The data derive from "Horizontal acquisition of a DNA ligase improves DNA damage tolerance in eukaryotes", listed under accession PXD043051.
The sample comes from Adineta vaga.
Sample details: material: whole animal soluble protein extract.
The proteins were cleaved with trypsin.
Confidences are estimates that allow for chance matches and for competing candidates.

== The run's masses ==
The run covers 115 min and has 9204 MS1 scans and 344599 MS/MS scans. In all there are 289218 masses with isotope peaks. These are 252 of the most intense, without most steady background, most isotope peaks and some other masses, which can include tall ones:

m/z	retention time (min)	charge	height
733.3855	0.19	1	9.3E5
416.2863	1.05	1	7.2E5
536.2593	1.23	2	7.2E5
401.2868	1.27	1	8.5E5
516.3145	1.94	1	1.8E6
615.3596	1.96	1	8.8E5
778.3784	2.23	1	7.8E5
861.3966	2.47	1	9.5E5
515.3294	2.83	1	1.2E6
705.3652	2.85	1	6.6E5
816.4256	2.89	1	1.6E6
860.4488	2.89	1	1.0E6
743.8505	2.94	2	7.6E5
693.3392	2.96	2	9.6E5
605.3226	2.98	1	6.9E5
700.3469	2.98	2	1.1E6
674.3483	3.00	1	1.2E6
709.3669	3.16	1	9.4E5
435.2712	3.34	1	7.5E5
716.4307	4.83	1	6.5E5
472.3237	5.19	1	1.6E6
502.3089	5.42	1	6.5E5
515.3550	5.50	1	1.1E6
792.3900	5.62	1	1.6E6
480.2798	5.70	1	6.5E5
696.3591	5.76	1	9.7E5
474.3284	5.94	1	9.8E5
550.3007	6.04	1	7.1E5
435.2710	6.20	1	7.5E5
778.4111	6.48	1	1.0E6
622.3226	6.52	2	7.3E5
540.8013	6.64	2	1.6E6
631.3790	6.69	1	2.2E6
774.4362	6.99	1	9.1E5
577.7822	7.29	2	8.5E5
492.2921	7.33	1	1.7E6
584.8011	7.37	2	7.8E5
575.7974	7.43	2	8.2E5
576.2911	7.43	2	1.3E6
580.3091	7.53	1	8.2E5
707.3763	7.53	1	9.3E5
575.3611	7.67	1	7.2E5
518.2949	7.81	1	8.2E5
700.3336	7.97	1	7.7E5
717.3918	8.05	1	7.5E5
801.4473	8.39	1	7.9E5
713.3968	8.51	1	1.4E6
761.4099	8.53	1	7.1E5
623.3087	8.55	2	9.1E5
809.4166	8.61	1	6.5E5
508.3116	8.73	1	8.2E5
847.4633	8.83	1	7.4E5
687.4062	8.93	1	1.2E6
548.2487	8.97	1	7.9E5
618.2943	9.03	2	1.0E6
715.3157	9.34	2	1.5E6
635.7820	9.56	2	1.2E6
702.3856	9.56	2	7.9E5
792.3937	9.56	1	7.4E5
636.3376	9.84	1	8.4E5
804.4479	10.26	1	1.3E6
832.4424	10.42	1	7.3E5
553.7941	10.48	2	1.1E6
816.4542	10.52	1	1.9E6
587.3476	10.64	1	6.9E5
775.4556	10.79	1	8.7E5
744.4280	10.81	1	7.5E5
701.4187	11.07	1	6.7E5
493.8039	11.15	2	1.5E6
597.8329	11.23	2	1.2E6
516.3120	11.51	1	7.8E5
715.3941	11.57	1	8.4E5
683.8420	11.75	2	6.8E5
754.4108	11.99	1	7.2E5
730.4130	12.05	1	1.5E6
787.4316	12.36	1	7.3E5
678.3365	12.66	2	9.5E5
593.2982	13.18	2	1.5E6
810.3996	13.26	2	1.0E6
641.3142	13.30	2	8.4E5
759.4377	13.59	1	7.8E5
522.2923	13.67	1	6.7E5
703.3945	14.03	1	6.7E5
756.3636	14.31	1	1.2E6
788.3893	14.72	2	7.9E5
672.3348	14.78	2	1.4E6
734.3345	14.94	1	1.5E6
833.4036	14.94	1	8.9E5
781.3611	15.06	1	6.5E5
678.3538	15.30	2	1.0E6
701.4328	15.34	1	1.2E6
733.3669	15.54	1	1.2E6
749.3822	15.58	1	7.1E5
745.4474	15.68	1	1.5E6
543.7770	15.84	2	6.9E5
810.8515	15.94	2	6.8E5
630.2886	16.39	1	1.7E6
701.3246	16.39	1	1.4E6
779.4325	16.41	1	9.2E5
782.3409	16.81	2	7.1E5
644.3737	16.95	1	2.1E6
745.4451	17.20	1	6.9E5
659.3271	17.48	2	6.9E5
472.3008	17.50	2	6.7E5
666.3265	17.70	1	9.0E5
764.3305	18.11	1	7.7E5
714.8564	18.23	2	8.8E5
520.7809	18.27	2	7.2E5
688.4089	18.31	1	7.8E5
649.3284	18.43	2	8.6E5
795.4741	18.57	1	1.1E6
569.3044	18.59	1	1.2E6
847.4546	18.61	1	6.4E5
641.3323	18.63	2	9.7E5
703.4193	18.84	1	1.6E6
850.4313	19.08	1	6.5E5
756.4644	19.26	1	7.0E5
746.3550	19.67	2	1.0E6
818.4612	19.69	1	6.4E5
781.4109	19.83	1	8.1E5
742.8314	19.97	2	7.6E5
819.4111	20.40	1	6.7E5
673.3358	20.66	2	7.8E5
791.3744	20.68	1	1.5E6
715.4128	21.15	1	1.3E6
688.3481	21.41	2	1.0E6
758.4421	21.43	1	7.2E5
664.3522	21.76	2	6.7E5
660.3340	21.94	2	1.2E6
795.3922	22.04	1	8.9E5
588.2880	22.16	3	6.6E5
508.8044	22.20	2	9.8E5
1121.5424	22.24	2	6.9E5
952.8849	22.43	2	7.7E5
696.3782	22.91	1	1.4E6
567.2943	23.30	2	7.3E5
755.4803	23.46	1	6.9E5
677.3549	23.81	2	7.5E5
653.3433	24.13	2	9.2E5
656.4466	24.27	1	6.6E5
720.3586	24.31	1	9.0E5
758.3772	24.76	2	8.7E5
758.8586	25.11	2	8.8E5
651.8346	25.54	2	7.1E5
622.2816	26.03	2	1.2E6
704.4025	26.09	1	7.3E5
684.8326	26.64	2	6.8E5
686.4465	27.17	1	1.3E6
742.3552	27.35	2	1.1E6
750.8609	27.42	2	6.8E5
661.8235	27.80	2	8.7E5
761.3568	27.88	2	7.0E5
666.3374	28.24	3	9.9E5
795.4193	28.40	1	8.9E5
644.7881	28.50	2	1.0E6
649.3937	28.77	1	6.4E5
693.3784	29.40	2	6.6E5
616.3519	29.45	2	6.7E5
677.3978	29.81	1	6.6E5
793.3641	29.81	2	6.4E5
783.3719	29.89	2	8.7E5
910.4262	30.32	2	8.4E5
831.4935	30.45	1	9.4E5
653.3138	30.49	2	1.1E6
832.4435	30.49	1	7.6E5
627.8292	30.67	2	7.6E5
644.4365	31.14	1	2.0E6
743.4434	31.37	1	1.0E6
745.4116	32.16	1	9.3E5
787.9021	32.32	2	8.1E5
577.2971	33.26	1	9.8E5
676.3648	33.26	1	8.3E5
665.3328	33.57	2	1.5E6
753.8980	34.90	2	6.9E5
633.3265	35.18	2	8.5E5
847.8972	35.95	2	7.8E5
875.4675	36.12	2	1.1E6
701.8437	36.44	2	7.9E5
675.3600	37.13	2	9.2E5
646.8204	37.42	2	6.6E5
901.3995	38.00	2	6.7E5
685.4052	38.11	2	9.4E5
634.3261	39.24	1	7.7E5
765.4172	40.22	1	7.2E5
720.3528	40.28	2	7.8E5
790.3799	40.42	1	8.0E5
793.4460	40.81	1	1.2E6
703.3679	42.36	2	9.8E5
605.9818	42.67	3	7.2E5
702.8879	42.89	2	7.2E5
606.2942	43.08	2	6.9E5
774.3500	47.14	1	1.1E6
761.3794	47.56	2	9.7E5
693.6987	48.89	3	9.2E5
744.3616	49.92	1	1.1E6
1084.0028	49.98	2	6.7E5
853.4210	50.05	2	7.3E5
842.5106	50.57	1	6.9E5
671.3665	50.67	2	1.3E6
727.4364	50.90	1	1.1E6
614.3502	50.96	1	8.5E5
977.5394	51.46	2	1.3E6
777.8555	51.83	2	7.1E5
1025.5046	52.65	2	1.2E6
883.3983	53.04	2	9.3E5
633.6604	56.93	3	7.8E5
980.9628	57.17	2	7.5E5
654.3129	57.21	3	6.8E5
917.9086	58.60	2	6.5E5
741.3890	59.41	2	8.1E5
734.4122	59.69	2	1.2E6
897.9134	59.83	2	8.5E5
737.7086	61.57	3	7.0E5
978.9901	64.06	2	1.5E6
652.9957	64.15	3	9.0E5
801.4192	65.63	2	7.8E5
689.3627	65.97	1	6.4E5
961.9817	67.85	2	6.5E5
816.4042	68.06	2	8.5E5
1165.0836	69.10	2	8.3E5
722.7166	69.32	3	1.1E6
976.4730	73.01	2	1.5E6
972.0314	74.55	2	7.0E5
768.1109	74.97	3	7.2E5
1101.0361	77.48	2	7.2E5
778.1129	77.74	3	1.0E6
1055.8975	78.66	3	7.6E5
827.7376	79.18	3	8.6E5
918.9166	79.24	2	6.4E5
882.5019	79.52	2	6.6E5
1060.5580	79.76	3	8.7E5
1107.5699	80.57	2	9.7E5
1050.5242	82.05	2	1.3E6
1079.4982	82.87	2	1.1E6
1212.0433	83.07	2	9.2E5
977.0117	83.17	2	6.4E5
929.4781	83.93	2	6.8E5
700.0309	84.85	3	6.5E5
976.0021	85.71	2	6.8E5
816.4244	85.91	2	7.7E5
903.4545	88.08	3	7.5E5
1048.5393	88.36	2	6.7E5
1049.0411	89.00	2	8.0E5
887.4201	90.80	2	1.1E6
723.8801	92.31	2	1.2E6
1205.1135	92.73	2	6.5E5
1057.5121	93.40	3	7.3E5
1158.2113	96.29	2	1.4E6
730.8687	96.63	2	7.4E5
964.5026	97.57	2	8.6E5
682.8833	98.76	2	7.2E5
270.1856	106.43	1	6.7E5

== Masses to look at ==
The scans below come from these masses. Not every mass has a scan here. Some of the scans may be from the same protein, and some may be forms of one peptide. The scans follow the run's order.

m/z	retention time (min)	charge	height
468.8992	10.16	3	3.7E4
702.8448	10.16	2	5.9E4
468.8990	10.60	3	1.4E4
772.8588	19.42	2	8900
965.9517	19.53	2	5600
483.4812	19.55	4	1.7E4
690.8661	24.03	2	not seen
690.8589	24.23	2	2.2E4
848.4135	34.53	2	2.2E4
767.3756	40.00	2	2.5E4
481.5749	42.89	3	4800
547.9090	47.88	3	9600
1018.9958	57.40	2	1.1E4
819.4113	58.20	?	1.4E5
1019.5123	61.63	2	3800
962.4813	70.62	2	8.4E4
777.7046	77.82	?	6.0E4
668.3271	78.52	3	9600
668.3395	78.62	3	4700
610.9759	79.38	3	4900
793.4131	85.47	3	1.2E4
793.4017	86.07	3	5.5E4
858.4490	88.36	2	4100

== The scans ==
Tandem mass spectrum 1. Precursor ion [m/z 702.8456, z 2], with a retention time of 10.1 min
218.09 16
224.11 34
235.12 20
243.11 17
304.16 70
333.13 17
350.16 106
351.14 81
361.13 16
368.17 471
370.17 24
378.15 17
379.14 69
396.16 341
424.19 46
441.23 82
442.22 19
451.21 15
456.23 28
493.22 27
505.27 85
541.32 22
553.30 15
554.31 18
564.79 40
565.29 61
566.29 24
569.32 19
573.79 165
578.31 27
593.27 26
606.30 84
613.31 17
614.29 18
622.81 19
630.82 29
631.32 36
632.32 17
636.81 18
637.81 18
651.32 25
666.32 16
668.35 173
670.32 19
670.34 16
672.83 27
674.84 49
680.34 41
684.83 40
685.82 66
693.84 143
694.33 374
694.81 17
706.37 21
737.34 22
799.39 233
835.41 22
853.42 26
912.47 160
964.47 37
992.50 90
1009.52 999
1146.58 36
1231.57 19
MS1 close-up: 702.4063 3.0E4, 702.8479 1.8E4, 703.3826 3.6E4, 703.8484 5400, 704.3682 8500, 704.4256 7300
Peak assignments: y2 +ER 304.16, y3 +H 441.23, y4 +I 554.31, y5 +N 668.35, y6 +M 799.39, y7 +I 912.47, y8 +P 1009.52, y8(2+) 505.27, y9 +H 1146.58, y9(2+) 573.79, y10(2+) +N 630.82, b4 396.16, b5 +P 493.22, b6 +I 606.30, b7 +M 737.34, b9 +NI 964.47, y3-NH3 424.19, y5-NH3 651.32, y8-NH3 992.50, y9-H2O(2+) 564.79, b4-H2O 378.15, b4-NH3 379.14, a4 368.17, a6 578.31, prec-H2O(2+) 693.84, prec-NH3(2+) 694.33, internal-HP 235.12, internal-PIMN 456.23, internal-PIMNIH 706.37, y10(2+) M+1 631.32
Candidates, best first:
- GSNHPIMNIHER	0.65
- GSNHPIMNLHER	0.35
Protein: ethanolamine-phosphate cytidylyltransferase (EDS130_LOCUS16954, A0A814YBQ3, Adineta ricciae)

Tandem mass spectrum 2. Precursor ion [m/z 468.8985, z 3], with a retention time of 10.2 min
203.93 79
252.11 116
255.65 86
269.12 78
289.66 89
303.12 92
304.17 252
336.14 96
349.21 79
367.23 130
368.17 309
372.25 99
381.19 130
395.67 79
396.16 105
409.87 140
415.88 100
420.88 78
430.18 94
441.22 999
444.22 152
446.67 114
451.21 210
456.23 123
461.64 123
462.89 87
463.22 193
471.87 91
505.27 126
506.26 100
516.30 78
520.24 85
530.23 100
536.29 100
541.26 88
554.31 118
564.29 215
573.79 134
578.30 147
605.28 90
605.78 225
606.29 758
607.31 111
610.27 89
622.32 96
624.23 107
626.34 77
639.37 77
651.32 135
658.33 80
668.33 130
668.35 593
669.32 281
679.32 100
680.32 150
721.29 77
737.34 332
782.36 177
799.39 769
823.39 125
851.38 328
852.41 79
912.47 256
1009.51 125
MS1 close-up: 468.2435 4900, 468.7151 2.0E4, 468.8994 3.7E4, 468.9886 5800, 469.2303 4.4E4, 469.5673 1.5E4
Peak assignments: y2 +ER 304.17, y3 +H 441.22, y4 +I 554.31, y5 +N 668.35, y6 +M 799.39, y7 +I 912.47, y8 +P 1009.51, y8(2+) 505.27, y9(2+) +H 573.79, y10(3+) +N 420.88, b4 396.16, b6 +PI 606.29, b7 +M 737.34, b8 +N 851.38, y4-H2O 536.29, y5-NH3 651.32, y6-NH3 782.36, a4 368.17, a6 578.30, a8 823.39, prec-H2O(3+) 462.89, prec-NH3(3+) 463.22, internal-NH 252.11, internal-PIMN 456.23
Candidates, best first:
- GSNHPIMNIHER	0.65
- GSNHPIMNLHER	0.35
Protein: ethanolamine-phosphate cytidylyltransferase (EDS130_LOCUS16954, A0A814YBQ3, Adineta ricciae)

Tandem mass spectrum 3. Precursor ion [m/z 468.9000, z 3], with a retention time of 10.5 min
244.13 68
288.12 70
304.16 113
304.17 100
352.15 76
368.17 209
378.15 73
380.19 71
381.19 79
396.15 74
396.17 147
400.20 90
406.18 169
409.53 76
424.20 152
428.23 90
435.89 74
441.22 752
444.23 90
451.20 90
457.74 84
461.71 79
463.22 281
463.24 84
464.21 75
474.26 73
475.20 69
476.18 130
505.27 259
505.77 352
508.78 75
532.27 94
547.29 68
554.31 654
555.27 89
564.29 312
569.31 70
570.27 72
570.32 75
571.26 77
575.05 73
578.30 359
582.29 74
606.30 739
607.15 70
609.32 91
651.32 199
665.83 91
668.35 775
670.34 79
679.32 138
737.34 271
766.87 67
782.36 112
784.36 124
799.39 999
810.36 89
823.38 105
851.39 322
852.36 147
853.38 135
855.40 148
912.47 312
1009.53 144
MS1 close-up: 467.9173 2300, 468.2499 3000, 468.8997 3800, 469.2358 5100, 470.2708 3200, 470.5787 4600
Peak assignments: y2 +ER 304.16, y3 +H 441.22, y4 +I 554.31, y5 +N 668.35, y6 +M 799.39, y6(2+) 400.20, y7 +I 912.47, y8 +P 1009.53, y8(2+) 505.27, b4 396.17, b6 +PI 606.30, b7 +M 737.34, b8 +N 851.39, y3-NH3 424.20, y5-NH3 651.32, y6-NH3 782.36, y11-NH3(2+) 665.83, b4-H2O 378.15, b5-H2O 475.20, b5-NH3 476.18, a4 368.17, prec-NH3(3+) 463.22, internal-IHE 380.19, internal-PIMNI 569.31
Candidates, best first:
- GSNHPIMNIHER	0.65
- GSNHPIMNLHER	0.35
Protein: ethanolamine-phosphate cytidylyltransferase (EDS130_LOCUS16954, A0A814YBQ3, Adineta ricciae)

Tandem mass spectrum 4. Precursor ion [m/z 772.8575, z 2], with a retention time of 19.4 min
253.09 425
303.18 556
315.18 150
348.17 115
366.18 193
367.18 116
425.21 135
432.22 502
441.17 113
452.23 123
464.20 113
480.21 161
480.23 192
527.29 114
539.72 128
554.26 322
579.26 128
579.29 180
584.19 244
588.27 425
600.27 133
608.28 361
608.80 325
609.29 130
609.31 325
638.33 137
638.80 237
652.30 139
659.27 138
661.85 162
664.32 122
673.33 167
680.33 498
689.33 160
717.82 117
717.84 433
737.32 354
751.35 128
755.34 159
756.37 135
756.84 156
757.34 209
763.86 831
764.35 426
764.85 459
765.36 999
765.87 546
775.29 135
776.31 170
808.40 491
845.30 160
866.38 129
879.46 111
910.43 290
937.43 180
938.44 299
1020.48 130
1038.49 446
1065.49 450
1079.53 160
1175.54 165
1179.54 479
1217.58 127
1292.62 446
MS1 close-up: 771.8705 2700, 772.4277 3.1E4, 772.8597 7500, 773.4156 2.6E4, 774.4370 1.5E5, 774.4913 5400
Peak assignments: y2 +QR 303.18, y3 +E 432.22, y4 +F 579.29, y5 +T 680.33, y6 +Q 808.40, y7 +E 937.43, y8 +Q 1065.49, y9 +N 1179.54, y10 +L 1292.62, b2 +HD 253.09, b3 +L 366.18, b4 +N 480.21, b5 +Q 608.28, b6 +E 737.32, b3-H2O 348.17, a4 452.23, prec-H2O(2+) 763.86, prec-NH3(2+) 764.35, prec-NH3(2+) M+1 764.85
Candidates, best first:
- HDLNQEQTFEQR	0.99
Protein: Uncharacterized protein (XAT740_LOCUS14821, A0A814J600, Adineta ricciae)

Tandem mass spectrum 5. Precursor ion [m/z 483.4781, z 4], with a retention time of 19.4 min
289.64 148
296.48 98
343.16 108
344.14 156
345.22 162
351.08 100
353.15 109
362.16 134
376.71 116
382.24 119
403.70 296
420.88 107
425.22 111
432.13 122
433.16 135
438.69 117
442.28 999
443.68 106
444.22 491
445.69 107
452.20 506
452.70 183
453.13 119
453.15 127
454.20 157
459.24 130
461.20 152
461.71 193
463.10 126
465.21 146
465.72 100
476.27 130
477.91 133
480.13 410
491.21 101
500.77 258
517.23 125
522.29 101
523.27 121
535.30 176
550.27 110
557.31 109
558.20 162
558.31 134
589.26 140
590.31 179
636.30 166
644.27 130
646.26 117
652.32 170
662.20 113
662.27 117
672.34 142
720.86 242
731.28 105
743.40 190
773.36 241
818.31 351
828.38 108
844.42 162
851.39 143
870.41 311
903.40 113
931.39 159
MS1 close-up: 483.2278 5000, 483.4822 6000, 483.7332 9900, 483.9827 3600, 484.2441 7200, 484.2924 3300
Peak assignments: y7(2+) 444.22, y7(3+) 296.48, y8(2+) +L 500.77, y9(2+) +I 557.31, y11(2+) +DD 672.34, y12(2+) +P 720.86, b3 +SHH 362.16, b4 +E 491.21, b7 +PDD 818.31, b8 +I 931.39, b14(2+) 828.38, y6-NH3 773.36, y7-NH3 870.41, b3-H2O 344.14, a8 903.40
Candidates, best first:
- SHHEPDDILPDRENTR	0.90
Protein: ethanolamine-phosphate cytidylyltransferase (EDS130_LOCUS16954, A0A814YBQ3, Adineta ricciae)

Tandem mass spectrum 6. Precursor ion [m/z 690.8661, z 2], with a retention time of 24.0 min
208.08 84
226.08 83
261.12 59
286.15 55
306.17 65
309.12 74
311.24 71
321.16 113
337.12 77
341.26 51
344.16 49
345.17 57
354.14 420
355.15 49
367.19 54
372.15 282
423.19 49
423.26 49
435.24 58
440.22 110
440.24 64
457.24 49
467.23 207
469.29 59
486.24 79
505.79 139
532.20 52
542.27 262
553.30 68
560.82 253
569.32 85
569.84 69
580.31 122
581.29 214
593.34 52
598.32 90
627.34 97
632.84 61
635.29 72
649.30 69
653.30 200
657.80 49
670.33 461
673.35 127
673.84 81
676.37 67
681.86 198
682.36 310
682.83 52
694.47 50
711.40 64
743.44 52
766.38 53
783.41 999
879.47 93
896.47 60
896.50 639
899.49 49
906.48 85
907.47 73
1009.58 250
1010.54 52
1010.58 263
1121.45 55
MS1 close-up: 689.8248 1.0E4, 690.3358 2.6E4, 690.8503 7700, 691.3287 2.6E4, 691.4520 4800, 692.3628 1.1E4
Peak assignments: y4 542.27, y5 +Q 670.33, y6 +L 783.41, y7 +L 896.50, y8 +L 1009.58, y9(2+) +Q 569.32, b3 +ENQ 372.15, b5 +LL 598.32, y2-H2O 286.15, y5-NH3 653.30, y6-NH3 766.38, y7-NH3 879.47, y7-NH3(2+) 440.24, y9-NH3(2+) 560.82, b2-H2O 226.08, b3-H2O 354.14, b4-H2O 467.23, b5-H2O 580.31, b5-NH3 581.29, a3 344.16, prec-H2O(2+) 681.86, prec-NH3(2+) 682.36, y8 M+1 1010.58
Candidates, best first:
- ENQLLLQTHER	0.99
Protein: Uncharacterized protein (XAT740_LOCUS14821, A0A814J600, Adineta ricciae)

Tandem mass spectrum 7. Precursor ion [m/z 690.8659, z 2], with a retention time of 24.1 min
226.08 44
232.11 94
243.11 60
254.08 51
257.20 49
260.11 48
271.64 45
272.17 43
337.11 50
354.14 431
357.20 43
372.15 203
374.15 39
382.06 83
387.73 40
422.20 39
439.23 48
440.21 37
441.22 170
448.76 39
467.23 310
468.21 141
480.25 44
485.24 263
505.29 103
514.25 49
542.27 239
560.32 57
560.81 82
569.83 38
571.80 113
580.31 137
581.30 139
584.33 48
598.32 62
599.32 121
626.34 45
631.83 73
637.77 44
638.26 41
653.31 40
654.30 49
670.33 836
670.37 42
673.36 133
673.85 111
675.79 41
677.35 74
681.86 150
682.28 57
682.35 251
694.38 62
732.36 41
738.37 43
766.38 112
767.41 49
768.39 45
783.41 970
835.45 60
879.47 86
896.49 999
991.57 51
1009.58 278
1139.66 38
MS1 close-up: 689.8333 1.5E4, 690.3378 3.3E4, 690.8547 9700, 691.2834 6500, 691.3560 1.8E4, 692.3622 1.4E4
Same precursor as scan 6 and at about the same time. Recurring here: that scan's b3, b5, y4, y5, y6, y7 and y8.
Peak assignments: y3 +HER 441.22, y4 +T 542.27, y5 +Q 670.33, y6 +L 783.41, y7 +L 896.49, y8 +L 1009.58, y8(2+) 505.29, y10(2+) +NQ 626.34, b3 +ENQ 372.15, b4 +L 485.24, b5 +L 598.32, y5-NH3 653.31, y6-NH3 766.38, y7-NH3 879.47, y8-H2O 991.57, y9-H2O(2+) 560.32, y9-NH3(2+) 560.81, b2-H2O 226.08, b3-H2O 354.14, b4-H2O 467.23, b4-NH3 468.21, b5-H2O 580.31, b5-NH3 581.30, b6-NH3 694.38, prec-H2O(2+) 681.86, prec-NH3(2+) 682.35, internal-NQ 243.11
Candidates, best first:
- ENQLLLQTHER	0.99
Protein: Uncharacterized protein (XAT740_LOCUS14821, A0A814J600, Adineta ricciae)

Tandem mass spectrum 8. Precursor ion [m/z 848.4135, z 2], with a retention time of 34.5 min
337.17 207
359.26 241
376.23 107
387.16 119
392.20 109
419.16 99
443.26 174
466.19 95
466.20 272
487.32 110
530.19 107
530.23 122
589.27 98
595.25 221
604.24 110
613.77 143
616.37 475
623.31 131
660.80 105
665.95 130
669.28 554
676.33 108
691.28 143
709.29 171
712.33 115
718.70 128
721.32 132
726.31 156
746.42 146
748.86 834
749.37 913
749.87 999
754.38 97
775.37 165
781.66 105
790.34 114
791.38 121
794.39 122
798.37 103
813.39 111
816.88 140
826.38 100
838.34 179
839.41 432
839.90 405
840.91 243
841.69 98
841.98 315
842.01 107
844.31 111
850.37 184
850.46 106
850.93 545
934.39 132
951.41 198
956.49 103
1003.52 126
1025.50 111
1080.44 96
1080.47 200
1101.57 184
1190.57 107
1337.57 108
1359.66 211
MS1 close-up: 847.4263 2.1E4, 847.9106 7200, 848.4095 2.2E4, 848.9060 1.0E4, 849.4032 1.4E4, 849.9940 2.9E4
Peak assignments: y3 +LVK 359.26, y4 +Q 487.32, y5 +E 616.37, y9 1101.57, y11 +EE 1359.66, y12(2+) +H 748.86, b3 +AQH 337.17, b4 +E 466.20, b5 +E 595.25, b6 +N 709.29, b7 +E 838.34, b8 +L 951.41, b9 +E 1080.47, b11 +EQ 1337.57, b11(2+) 669.28, b13(2+) +LV 775.37, b6-H2O 691.28, b8-NH3 934.39, prec-H2O(2+) 839.41, prec-NH3(2+) 839.90, y12(2+) M+1 749.37, y12(2+) M+2 749.87
Candidates, best first:
- AQHEENELEEQLVK	0.99
Protein: Uncharacterized protein (XAT740_LOCUS14821, A0A814J600, Adineta ricciae)

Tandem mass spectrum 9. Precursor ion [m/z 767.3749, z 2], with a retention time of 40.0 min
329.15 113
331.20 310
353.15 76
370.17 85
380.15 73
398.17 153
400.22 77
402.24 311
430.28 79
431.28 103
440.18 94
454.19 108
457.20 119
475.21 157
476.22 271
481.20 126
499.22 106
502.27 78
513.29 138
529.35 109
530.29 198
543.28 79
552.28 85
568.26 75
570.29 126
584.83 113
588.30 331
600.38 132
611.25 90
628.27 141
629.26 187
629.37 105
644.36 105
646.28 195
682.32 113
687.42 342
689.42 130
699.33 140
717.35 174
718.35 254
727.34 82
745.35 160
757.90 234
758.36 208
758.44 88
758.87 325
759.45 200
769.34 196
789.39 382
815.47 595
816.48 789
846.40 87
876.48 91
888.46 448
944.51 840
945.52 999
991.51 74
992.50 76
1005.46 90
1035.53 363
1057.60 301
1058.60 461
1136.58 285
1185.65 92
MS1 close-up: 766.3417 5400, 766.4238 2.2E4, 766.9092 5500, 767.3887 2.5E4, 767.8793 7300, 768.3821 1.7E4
Peak assignments: y3 +PSK 331.20, y4 +A 402.24, y5 +Q 530.29, y6 +V 629.37, y7 +C(+57.02) 789.39, y8 +V 888.46, y9 +F 1035.53, y10 +T 1136.58, b4 398.17, b5 +T 499.22, b6 +F 646.28, b7 +V 745.35, b4-H2O 380.15, b5-H2O 481.20, b6-H2O 628.27, b6-NH3 629.26, b7-H2O 727.34, a4 370.17, prec-H2O(2+) 758.36, prec-NH3(2+) 758.87
Candidates, best first:
- GPNETFVC(+57.02)VQAPSK	0.99
Protein: Uncharacterized protein (XAT740_LOCUS36369, A0A815NZ65, Adineta ricciae)

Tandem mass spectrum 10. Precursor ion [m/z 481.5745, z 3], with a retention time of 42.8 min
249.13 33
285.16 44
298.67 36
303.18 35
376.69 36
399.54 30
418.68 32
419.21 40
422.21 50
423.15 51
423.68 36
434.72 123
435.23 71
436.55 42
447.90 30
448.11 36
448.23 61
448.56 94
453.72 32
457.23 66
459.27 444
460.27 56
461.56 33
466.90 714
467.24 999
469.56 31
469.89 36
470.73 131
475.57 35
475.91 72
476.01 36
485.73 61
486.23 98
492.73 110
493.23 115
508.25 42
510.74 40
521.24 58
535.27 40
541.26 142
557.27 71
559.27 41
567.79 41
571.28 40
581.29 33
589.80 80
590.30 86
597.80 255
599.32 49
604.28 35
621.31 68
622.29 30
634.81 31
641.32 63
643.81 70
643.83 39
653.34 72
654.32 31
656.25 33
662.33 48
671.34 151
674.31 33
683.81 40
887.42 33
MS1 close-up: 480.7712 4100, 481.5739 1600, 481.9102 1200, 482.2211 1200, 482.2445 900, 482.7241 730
Peak assignments: y8(2+) 457.23, y9(2+) +A 492.73, y10(2+) +E 557.27, y11(2+) +K 621.31, b7 671.34, b10(2+) +YDA 510.74, y5-H2O 590.30, y8-H2O(2+) 448.23, b7-H2O 653.34, b7-NH3 654.32, prec-NH3(3+) 475.57, prec-NH3(3+) M+1 475.91, y9(2+) M+1 493.23
Candidates, best first:
- EAKEAAAYDAFQK via the M+1 peak	0.45
- another sequence or form	0.55
Protein: ethanolamine-phosphate cytidylyltransferase (EDS130_LOCUS16954, A0A814YBQ3, Adineta ricciae), if the peptide is right

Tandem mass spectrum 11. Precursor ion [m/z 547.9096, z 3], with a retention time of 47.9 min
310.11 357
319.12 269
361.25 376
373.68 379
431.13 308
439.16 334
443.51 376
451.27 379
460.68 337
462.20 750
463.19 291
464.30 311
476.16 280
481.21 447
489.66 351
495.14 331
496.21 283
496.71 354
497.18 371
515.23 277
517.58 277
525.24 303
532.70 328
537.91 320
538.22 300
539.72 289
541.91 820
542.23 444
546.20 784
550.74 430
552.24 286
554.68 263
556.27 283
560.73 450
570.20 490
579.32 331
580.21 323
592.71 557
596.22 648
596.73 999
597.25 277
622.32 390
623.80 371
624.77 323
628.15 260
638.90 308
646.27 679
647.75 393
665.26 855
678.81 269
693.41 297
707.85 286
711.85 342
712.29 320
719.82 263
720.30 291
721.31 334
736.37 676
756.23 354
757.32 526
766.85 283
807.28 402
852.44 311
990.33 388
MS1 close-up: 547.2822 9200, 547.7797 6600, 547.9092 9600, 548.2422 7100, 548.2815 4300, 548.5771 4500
Peak assignments: -
Candidates, best first: unassigned

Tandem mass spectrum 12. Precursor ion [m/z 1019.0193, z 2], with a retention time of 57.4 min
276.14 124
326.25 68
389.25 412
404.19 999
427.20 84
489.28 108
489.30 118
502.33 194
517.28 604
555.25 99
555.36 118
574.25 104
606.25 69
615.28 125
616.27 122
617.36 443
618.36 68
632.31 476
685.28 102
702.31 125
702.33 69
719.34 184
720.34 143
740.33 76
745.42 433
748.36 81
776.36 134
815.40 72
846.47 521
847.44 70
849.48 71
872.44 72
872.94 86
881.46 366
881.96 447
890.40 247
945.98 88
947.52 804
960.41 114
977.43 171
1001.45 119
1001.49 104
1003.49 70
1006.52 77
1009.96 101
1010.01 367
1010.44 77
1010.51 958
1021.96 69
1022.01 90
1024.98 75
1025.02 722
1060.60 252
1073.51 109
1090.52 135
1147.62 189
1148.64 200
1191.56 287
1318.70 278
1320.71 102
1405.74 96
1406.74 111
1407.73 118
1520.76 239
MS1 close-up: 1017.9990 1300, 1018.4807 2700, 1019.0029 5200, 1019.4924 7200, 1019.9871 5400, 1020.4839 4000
Peak assignments: y3 +ITR 389.25, y4 +I 502.33, y5 +D 617.36, y6 +Q 745.42, y7 +T 846.47, y8 +T 947.52, y9 +L 1060.60, y10 +S 1147.62, y12 +GN 1318.70, y13 +S 1405.74, y14 +D 1520.76, y16(2+) +QI 881.46, b2 +FQ 276.14, b3 +Q 404.19, b4 +I 517.28, b5 +D 632.31, b6 +S 719.34, b7 +G 776.36, b8 +N 890.40, b9 +S 977.43, b10 +L 1090.52, b11 +T 1191.56, y16-H2O(2+) 872.44, y16-NH3(2+) 872.94, b5-NH3 615.28, b6-NH3 702.31, b9-NH3 960.41, b10-NH3 1073.51, a4 489.28, a7 748.36, prec-H2O(2+) 1010.01, prec-NH3(2+) 1010.51, y16(2+) M+1 881.96, y10 M+1 1148.64, y13 M+1 1406.74, y13 M+2 1407.73
Candidates, best first:
- FQQIDSGNSLTTQDIITR	0.99
Protein: ethanolamine-phosphate cytidylyltransferase (EDS130_LOCUS16954, A0A814YBQ3, Adineta ricciae)

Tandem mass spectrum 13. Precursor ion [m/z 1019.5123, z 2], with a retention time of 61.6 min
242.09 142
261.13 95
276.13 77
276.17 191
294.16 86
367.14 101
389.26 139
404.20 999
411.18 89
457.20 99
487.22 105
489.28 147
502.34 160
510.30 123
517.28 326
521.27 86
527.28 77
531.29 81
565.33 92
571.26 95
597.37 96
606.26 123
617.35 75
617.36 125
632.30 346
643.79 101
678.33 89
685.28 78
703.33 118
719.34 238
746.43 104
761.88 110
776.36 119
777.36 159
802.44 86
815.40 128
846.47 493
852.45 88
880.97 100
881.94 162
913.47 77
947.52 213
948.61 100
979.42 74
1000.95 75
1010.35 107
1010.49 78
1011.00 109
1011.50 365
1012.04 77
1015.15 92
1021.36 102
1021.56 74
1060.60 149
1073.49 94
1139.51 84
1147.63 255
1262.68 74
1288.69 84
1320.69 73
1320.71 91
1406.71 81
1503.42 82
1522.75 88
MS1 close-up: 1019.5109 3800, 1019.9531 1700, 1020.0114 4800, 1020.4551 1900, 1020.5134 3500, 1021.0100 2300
Compared with scan 12, the neutral mass is about 0.99 Da heavier. Recurring here: scan 12's b7, y3, y4, y5, y7, y8, y9 and y10. Shifted by that mass, divided by the ion's charge: scan 12's y13 to 1406.71, y16(2+) to 881.94.
Peak assignments: y2 +TR 276.17, y3 +I 389.26, y4 +I 502.34, y5 +D 617.36, y7 +TQ 846.47, y8 +T 947.52, y9 +L 1060.60, y10 +S 1147.63, y11 +N(+0.98) 1262.68, y13 +SG 1406.71, y16(2+) +QID 881.94, b2 +FQ 276.13, b3 +Q 404.20, b4 +I 517.28, b5 +D 632.30, b6 +S 719.34, b7 +G 776.36, b10-H2O 1073.49, a4 489.28, prec-H2O(2+) 1010.49, prec-NH3(2+) 1011.00
Candidates, best first:
- FQQIDSGN(+0.98)SLTTQDIITR	0.99
Protein: ethanolamine-phosphate cytidylyltransferase (EDS130_LOCUS16954, A0A814YBQ3, Adineta ricciae)

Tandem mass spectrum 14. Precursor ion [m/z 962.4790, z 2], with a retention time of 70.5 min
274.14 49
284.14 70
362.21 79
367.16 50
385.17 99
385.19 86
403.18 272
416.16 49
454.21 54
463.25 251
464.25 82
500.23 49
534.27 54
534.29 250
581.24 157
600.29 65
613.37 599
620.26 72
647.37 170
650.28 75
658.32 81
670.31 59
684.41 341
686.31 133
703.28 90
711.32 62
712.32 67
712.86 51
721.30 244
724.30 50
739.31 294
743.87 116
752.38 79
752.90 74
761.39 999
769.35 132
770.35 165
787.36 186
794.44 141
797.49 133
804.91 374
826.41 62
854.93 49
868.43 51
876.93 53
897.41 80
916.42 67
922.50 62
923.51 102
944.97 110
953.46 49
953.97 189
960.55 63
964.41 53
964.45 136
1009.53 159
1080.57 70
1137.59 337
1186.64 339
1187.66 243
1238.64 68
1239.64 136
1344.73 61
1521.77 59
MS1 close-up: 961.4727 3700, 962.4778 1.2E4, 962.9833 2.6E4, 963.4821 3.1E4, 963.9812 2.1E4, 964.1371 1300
Peak assignments: y3 +TNK 362.21, y4 +T 463.25, y5 +A 534.29, y6 +L 647.37, y7 +F 794.44, y8 +Q 922.50, y9 +S 1009.53, y10 +A 1080.57, y11 +G 1137.59, y12 +T 1238.64, y13(2+) +W 712.86, y14 +P 1521.77, y14(2+) 761.39, y15(2+) +S 804.91, b4 403.18, b5 +P 500.23, b6 +W 686.31, b7 +T 787.36, y14-H2O(2+) 752.38, b4-H2O 385.17, b7-H2O 769.35, b9-H2O 897.41, prec-H2O(2+) 953.46, prec-NH3(2+) 953.97, internal-PW 284.14
Candidates, best first:
- ESVSPWTGASQFLATTNK	0.99
Protein: ethanolamine-phosphate cytidylyltransferase (EDS130_LOCUS16954, A0A814YBQ3, Adineta ricciae)
Probable co-eluting peptide: TATFC(+57.02)GTPEYLAPEVLR (2+, m/z 962.98): b3 274.14, b5 581.24, y5 613.37, b7 739.31, y7 797.49, y8 960.55, y10 1186.64

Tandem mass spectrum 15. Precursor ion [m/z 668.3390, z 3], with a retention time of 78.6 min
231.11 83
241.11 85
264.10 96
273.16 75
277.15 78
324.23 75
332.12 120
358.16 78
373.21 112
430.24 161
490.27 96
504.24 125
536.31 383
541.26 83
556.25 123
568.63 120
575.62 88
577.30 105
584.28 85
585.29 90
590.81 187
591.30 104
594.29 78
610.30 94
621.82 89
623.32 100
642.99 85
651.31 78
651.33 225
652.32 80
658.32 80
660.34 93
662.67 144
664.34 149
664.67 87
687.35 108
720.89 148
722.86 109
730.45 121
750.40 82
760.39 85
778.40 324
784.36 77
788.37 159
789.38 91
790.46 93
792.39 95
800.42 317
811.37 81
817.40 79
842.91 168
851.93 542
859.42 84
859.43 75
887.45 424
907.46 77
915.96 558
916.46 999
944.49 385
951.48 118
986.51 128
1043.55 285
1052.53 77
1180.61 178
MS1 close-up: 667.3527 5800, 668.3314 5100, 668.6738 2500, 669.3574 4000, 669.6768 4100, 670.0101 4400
Peak assignments: y4 536.31, y5 +D 651.33, y6 +V 750.40, y8 +GH 944.49, y9 +V 1043.55, y10 +H 1180.61, y10(2+) 590.81, y11(2+) +F 664.34, y12(2+) +L 720.89, y13(2+) +D 778.40, y14(2+) +F 851.93, y16(2+) +GA 915.96, y17(2+) +A 951.48, b7-H2O 658.32, y16(2+) M+1 916.46
Candidates, best first:
- TAGAFDLFHVGHVDFLEK	0.99
Protein: ethanolamine-phosphate cytidylyltransferase (EDS130_LOCUS16954, A0A814YBQ3, Adineta ricciae)

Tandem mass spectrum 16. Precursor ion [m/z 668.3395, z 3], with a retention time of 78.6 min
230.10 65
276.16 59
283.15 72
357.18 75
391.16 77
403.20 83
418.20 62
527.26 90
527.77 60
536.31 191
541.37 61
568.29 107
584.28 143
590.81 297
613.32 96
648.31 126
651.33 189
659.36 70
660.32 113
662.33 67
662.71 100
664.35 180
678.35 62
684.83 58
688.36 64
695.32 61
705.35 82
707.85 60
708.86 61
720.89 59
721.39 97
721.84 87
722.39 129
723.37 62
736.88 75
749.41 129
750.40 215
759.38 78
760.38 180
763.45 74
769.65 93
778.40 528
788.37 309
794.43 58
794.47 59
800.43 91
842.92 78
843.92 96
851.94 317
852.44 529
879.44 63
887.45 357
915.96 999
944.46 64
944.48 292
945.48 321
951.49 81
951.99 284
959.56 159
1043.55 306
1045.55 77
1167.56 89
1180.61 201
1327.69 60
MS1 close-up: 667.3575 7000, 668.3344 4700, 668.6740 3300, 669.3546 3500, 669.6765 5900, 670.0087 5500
Same precursor as scan 15 and at about the same time. Shared peaks include scan 15's y10, y10(2+), y11(2+), y12(2+), y13(2+), y14(2+), y16(2+) and y17(2+).
Peak assignments: y2 +EK 276.16, y4 +FL 536.31, y5 +D 651.33, y6 +V 750.40, y7 +H 887.45, y8 +G 944.48, y9 +V 1043.55, y10 +H 1180.61, y10(2+) 590.81, y11 +F 1327.69, y11(2+) 664.35, y12(2+) +L 720.89, y13(2+) +D 778.40, y14(2+) +F 851.94, y16(2+) +GA 915.96, y17(2+) +A 951.49, y14-H2O(2+) 842.92, prec-H2O(3+) 662.33, internal-GAFD 391.16, y12(2+) M+1 721.39, y14(2+) M+1 852.44, y8 M+1 945.48
Candidates, best first:
- TAGAFDLFHVGHVDFLEK	0.99
Protein: ethanolamine-phosphate cytidylyltransferase (EDS130_LOCUS16954, A0A814YBQ3, Adineta ricciae)

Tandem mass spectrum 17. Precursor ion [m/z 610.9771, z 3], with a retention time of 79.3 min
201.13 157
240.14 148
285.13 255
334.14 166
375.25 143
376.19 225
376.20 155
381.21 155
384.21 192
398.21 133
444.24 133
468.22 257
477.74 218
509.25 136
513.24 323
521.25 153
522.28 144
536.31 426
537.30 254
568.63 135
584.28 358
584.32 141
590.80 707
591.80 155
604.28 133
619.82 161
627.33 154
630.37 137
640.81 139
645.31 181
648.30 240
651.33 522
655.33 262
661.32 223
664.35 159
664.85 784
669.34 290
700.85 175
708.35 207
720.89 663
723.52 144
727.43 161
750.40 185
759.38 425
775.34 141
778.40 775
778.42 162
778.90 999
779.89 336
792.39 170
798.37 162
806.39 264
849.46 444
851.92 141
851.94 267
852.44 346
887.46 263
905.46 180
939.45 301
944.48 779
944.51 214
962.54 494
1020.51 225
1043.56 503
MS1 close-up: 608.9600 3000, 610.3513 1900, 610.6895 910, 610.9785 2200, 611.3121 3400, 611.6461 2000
Compared with scan 15, this peptide measures about 172.09 Da lighter. Recurring here: that scan's y4, y6, y9, y11(2+), y12(2+) and y14(2+).
Peak assignments: y4 536.31, y6 +VD 750.40, y7 +H 887.46, y7(2+) 444.24, y9 +VG 1043.56, y9(2+) 522.28, y11(2+) +FH 664.35, y12(2+) +L 720.89, y14(2+) +FD 851.94, b6 651.33, b9 +HVG 944.48, b11(2+) +HV 590.80, b12(2+) +D 648.30, b14(2+) +FL 778.40, y11-H2O(2+) 655.33, internal-AFD 334.14, internal-FDL 376.19, internal-FHV 384.21, b14(2+) M+1 778.90, y14(2+) M+1 852.44
Candidates, best first:
- GAFDLFHVGHVDFLEK	0.99
Protein: ethanolamine-phosphate cytidylyltransferase (EDS130_LOCUS16954, A0A814YBQ3, Adineta ricciae)

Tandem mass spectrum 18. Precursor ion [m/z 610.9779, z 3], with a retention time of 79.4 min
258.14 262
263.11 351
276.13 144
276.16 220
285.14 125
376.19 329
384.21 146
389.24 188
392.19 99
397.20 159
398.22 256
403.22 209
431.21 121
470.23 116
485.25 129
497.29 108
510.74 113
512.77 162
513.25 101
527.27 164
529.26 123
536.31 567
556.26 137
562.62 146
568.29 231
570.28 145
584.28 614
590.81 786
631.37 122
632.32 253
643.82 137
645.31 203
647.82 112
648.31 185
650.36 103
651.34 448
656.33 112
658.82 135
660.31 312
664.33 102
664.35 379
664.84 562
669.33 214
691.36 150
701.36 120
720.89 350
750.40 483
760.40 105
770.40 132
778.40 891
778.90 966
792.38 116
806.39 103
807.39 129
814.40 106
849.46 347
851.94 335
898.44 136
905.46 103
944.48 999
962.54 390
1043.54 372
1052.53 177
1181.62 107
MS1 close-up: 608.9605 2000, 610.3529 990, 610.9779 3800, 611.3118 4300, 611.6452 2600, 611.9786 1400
Same precursor as scan 17 and at about the same time. Shared peaks include scan 17's b12(2+), b14(2+), y4, y6, y9, y11(2+), y12(2+) and y14(2+).
Peak assignments: y2 +EK 276.16, y3 +L 389.24, y4 +F 536.31, y5 +D 651.34, y6 +V 750.40, y8 +GH 944.48, y9 +V 1043.54, y10(2+) +H 590.81, y11(2+) +F 664.35, y12(2+) +L 720.89, y14(2+) +FD 851.94, y14(3+) 568.29, b3 +GAF 276.13, b12(2+) 648.31, b14(2+) +FL 778.40, y2-H2O 258.14, internal-FD 263.11, internal-FH 285.14, internal-FDL 376.19, internal-FHV 384.21, internal-LFH 398.22, internal-HVGH 431.21, b14(2+) M+1 778.90
Candidates, best first:
- GAFDLFHVGHVDFLEK	0.99
Protein: ethanolamine-phosphate cytidylyltransferase (EDS130_LOCUS16954, A0A814YBQ3, Adineta ricciae)

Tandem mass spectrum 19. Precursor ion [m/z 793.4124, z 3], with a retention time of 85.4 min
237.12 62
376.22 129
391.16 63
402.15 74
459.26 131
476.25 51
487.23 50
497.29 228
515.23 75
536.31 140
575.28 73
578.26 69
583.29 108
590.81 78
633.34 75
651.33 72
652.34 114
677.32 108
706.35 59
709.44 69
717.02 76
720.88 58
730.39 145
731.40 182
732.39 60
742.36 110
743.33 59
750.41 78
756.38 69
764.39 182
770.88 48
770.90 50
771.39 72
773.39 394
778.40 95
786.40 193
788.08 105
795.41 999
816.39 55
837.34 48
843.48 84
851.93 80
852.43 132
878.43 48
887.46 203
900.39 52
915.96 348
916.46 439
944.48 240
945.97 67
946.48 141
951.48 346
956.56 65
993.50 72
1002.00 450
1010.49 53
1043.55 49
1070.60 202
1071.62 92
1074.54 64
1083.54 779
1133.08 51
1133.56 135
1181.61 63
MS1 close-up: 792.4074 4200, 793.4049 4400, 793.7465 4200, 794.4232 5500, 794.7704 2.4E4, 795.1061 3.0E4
Compared with scan 16, this peptide measures about 375.22 Da heavier. Shared peaks include that scan's y8, y9, y10(2+), y12(2+), y13(2+), y14(2+), y16(2+) and y17(2+).
Peak assignments: y4 536.31, y5 +D 651.33, y6 +V 750.41, y7 +H 887.46, y8 +G 944.48, y9 +V 1043.55, y10(2+) +H 590.81, y12(2+) +LF 720.88, y13(2+) +D 778.40, y14(2+) +F 851.93, y16(2+) +GA 915.96, y17(2+) +A 951.48, y18(2+) +T 1002.00, y19(2+) +Y 1083.54, y20(2+) +V 1133.08, b3 +IVY 376.22, y6-H2O 732.39, y18-NH3(2+) 993.50, y19-H2O(2+) 1074.54, b4-H2O 459.26, internal-GAFD 391.16, internal-LFHV 497.29, y14(2+) M+1 852.43, y16(2+) M+1 916.46
Candidates, best first:
- IVYTAGAFDLFHVGHVDFLEK	0.99
Protein: ethanolamine-phosphate cytidylyltransferase (EDS130_LOCUS16954, A0A814YBQ3, Adineta ricciae)

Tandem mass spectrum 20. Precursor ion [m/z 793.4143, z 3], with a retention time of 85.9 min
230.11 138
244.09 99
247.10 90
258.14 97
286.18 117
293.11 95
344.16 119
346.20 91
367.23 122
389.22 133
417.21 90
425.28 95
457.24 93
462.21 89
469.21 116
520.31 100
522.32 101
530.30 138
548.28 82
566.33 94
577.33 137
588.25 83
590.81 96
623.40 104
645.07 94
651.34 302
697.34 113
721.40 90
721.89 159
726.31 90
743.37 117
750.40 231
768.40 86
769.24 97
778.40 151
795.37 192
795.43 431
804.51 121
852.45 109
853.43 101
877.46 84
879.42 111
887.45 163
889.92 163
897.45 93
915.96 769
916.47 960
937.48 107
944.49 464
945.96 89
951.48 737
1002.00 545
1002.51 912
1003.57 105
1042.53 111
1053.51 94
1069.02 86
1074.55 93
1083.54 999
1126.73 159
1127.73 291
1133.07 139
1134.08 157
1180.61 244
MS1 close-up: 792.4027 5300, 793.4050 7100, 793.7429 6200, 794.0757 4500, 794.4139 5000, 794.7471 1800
Same precursor as scan 19. The peaks in common include that scan's y8, y10(2+), y13(2+), y16(2+), y17(2+), y18(2+), y19(2+) and y20(2+).
Peak assignments: y5 651.34, y6 +V 750.40, y7 +H 887.45, y8 +G 944.49, y10 +HV 1180.61, y10(2+) 590.81, y13(2+) +DLF 778.40, y16(2+) +GAF 915.96, y17(2+) +A 951.48, y18(2+) +T 1002.00, y19(2+) +Y 1083.54, y20(2+) +V 1133.07, y2-H2O 258.14, y19-H2O(2+) 1074.55, b5-H2O 530.30, internal-TAG 230.11, y16(2+) M+1 916.47
Candidates, best first:
- IVYTAGAFDLFHVGHVDFLEK	0.99
Protein: ethanolamine-phosphate cytidylyltransferase (EDS130_LOCUS16954, A0A814YBQ3, Adineta ricciae)

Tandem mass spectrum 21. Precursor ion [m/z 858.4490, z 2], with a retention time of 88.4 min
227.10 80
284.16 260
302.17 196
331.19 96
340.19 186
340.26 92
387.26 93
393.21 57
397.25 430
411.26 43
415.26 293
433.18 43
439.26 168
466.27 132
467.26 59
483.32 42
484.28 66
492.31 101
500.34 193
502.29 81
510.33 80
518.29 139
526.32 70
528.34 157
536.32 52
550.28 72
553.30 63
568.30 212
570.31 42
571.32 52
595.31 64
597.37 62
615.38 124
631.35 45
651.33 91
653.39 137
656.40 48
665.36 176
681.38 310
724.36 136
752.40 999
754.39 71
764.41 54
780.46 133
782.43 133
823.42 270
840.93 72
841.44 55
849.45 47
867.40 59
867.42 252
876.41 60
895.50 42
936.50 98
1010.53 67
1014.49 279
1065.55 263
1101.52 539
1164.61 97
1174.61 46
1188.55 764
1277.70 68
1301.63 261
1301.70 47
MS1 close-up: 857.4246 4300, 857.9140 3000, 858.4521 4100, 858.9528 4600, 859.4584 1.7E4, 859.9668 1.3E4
Peak assignments: y4 518.29, y5 +F 665.36, y6 +S 752.40, y7 +D 867.42, y8 +F 1014.49, y9 +S 1101.52, y10 +S 1188.55, y11 +L 1301.63, y11(2+) 651.33, b3 +LST 302.17, b4 +L 415.26, b5 +L 528.34, b6 +S 615.38, b3-H2O 284.16, b4-H2O 397.25, b5-H2O 510.33, b6-H2O 597.37, a4 387.26, a5 500.34, prec-H2O(2+) 849.45
Candidates, best first:
- LSTLLSSFDSFTELR	0.99
Protein: Neuroblastoma-amplified sequence-like (OKA104_LOCUS19749, A0A814RUB8, Adineta steineri)

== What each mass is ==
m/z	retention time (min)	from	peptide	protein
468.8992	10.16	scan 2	GSNHPIMNIHER (I or L uncertain)	ethanolamine-phosphate cytidylyltransferase (A0A814YBQ3)
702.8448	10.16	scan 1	GSNHPIMNIHER (I or L uncertain)	ethanolamine-phosphate cytidylyltransferase (A0A814YBQ3)
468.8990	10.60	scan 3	GSNHPIMNIHER (I or L uncertain)	ethanolamine-phosphate cytidylyltransferase (A0A814YBQ3)
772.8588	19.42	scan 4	HDLNQEQTFEQR	Uncharacterized protein (A0A814J600)
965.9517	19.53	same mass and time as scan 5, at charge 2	SHHEPDDILPDRENTR	ethanolamine-phosphate cytidylyltransferase (A0A814YBQ3)
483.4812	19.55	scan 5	SHHEPDDILPDRENTR	ethanolamine-phosphate cytidylyltransferase (A0A814YBQ3)
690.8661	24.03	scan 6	ENQLLLQTHER	Uncharacterized protein (A0A814J600)
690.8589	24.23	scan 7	ENQLLLQTHER	Uncharacterized protein (A0A814J600)
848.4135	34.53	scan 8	AQHEENELEEQLVK	Uncharacterized protein (A0A814J600)
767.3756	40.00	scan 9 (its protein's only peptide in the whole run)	GPNETFVC(+57.02)VQAPSK	Uncharacterized protein (A0A815NZ65) (rests on one peptide)
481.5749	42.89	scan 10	EAKEAAAYDAFQK via the M+1 peak (only a guess)	ethanolamine-phosphate cytidylyltransferase (A0A814YBQ3), if the peptide is right
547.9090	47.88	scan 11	no label	-
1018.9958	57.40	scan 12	FQQIDSGNSLTTQDIITR	ethanolamine-phosphate cytidylyltransferase (A0A814YBQ3)
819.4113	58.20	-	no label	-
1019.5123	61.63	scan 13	FQQIDSGN(+0.98)SLTTQDIITR	ethanolamine-phosphate cytidylyltransferase (A0A814YBQ3)
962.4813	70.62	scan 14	ESVSPWTGASQFLATTNK	ethanolamine-phosphate cytidylyltransferase (A0A814YBQ3)
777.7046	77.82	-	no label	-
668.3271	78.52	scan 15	TAGAFDLFHVGHVDFLEK	ethanolamine-phosphate cytidylyltransferase (A0A814YBQ3)
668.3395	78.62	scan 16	TAGAFDLFHVGHVDFLEK	ethanolamine-phosphate cytidylyltransferase (A0A814YBQ3)
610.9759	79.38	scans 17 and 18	GAFDLFHVGHVDFLEK	ethanolamine-phosphate cytidylyltransferase (A0A814YBQ3)
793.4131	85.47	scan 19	IVYTAGAFDLFHVGHVDFLEK	ethanolamine-phosphate cytidylyltransferase (A0A814YBQ3)
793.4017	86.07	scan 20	IVYTAGAFDLFHVGHVDFLEK	ethanolamine-phosphate cytidylyltransferase (A0A814YBQ3)
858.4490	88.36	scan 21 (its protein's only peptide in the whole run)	LSTLLSSFDSFTELR	Neuroblastoma-amplified sequence-like (A0A814RUB8) (rests on one peptide)

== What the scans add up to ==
- Scans 1, 2, 3, 5, 12, 13, 14, 15, 16, 17, 18, 19 and 20: 7 peptides of ethanolamine-phosphate cytidylyltransferase (EDS130_LOCUS16954, A0A814YBQ3, Adineta ricciae). These scans cover residues 151-166, 173-190, 206-226, 249-260 and 320-337 of its 382 residues. Scan 10 may belong here too.
- Scans 4, 6, 7 and 8: 3 peptides of Uncharacterized protein (XAT740_LOCUS14821, A0A814J600, Adineta ricciae). These scans cover residues 298-309, 495-508 and 536-546 of its 567 residues.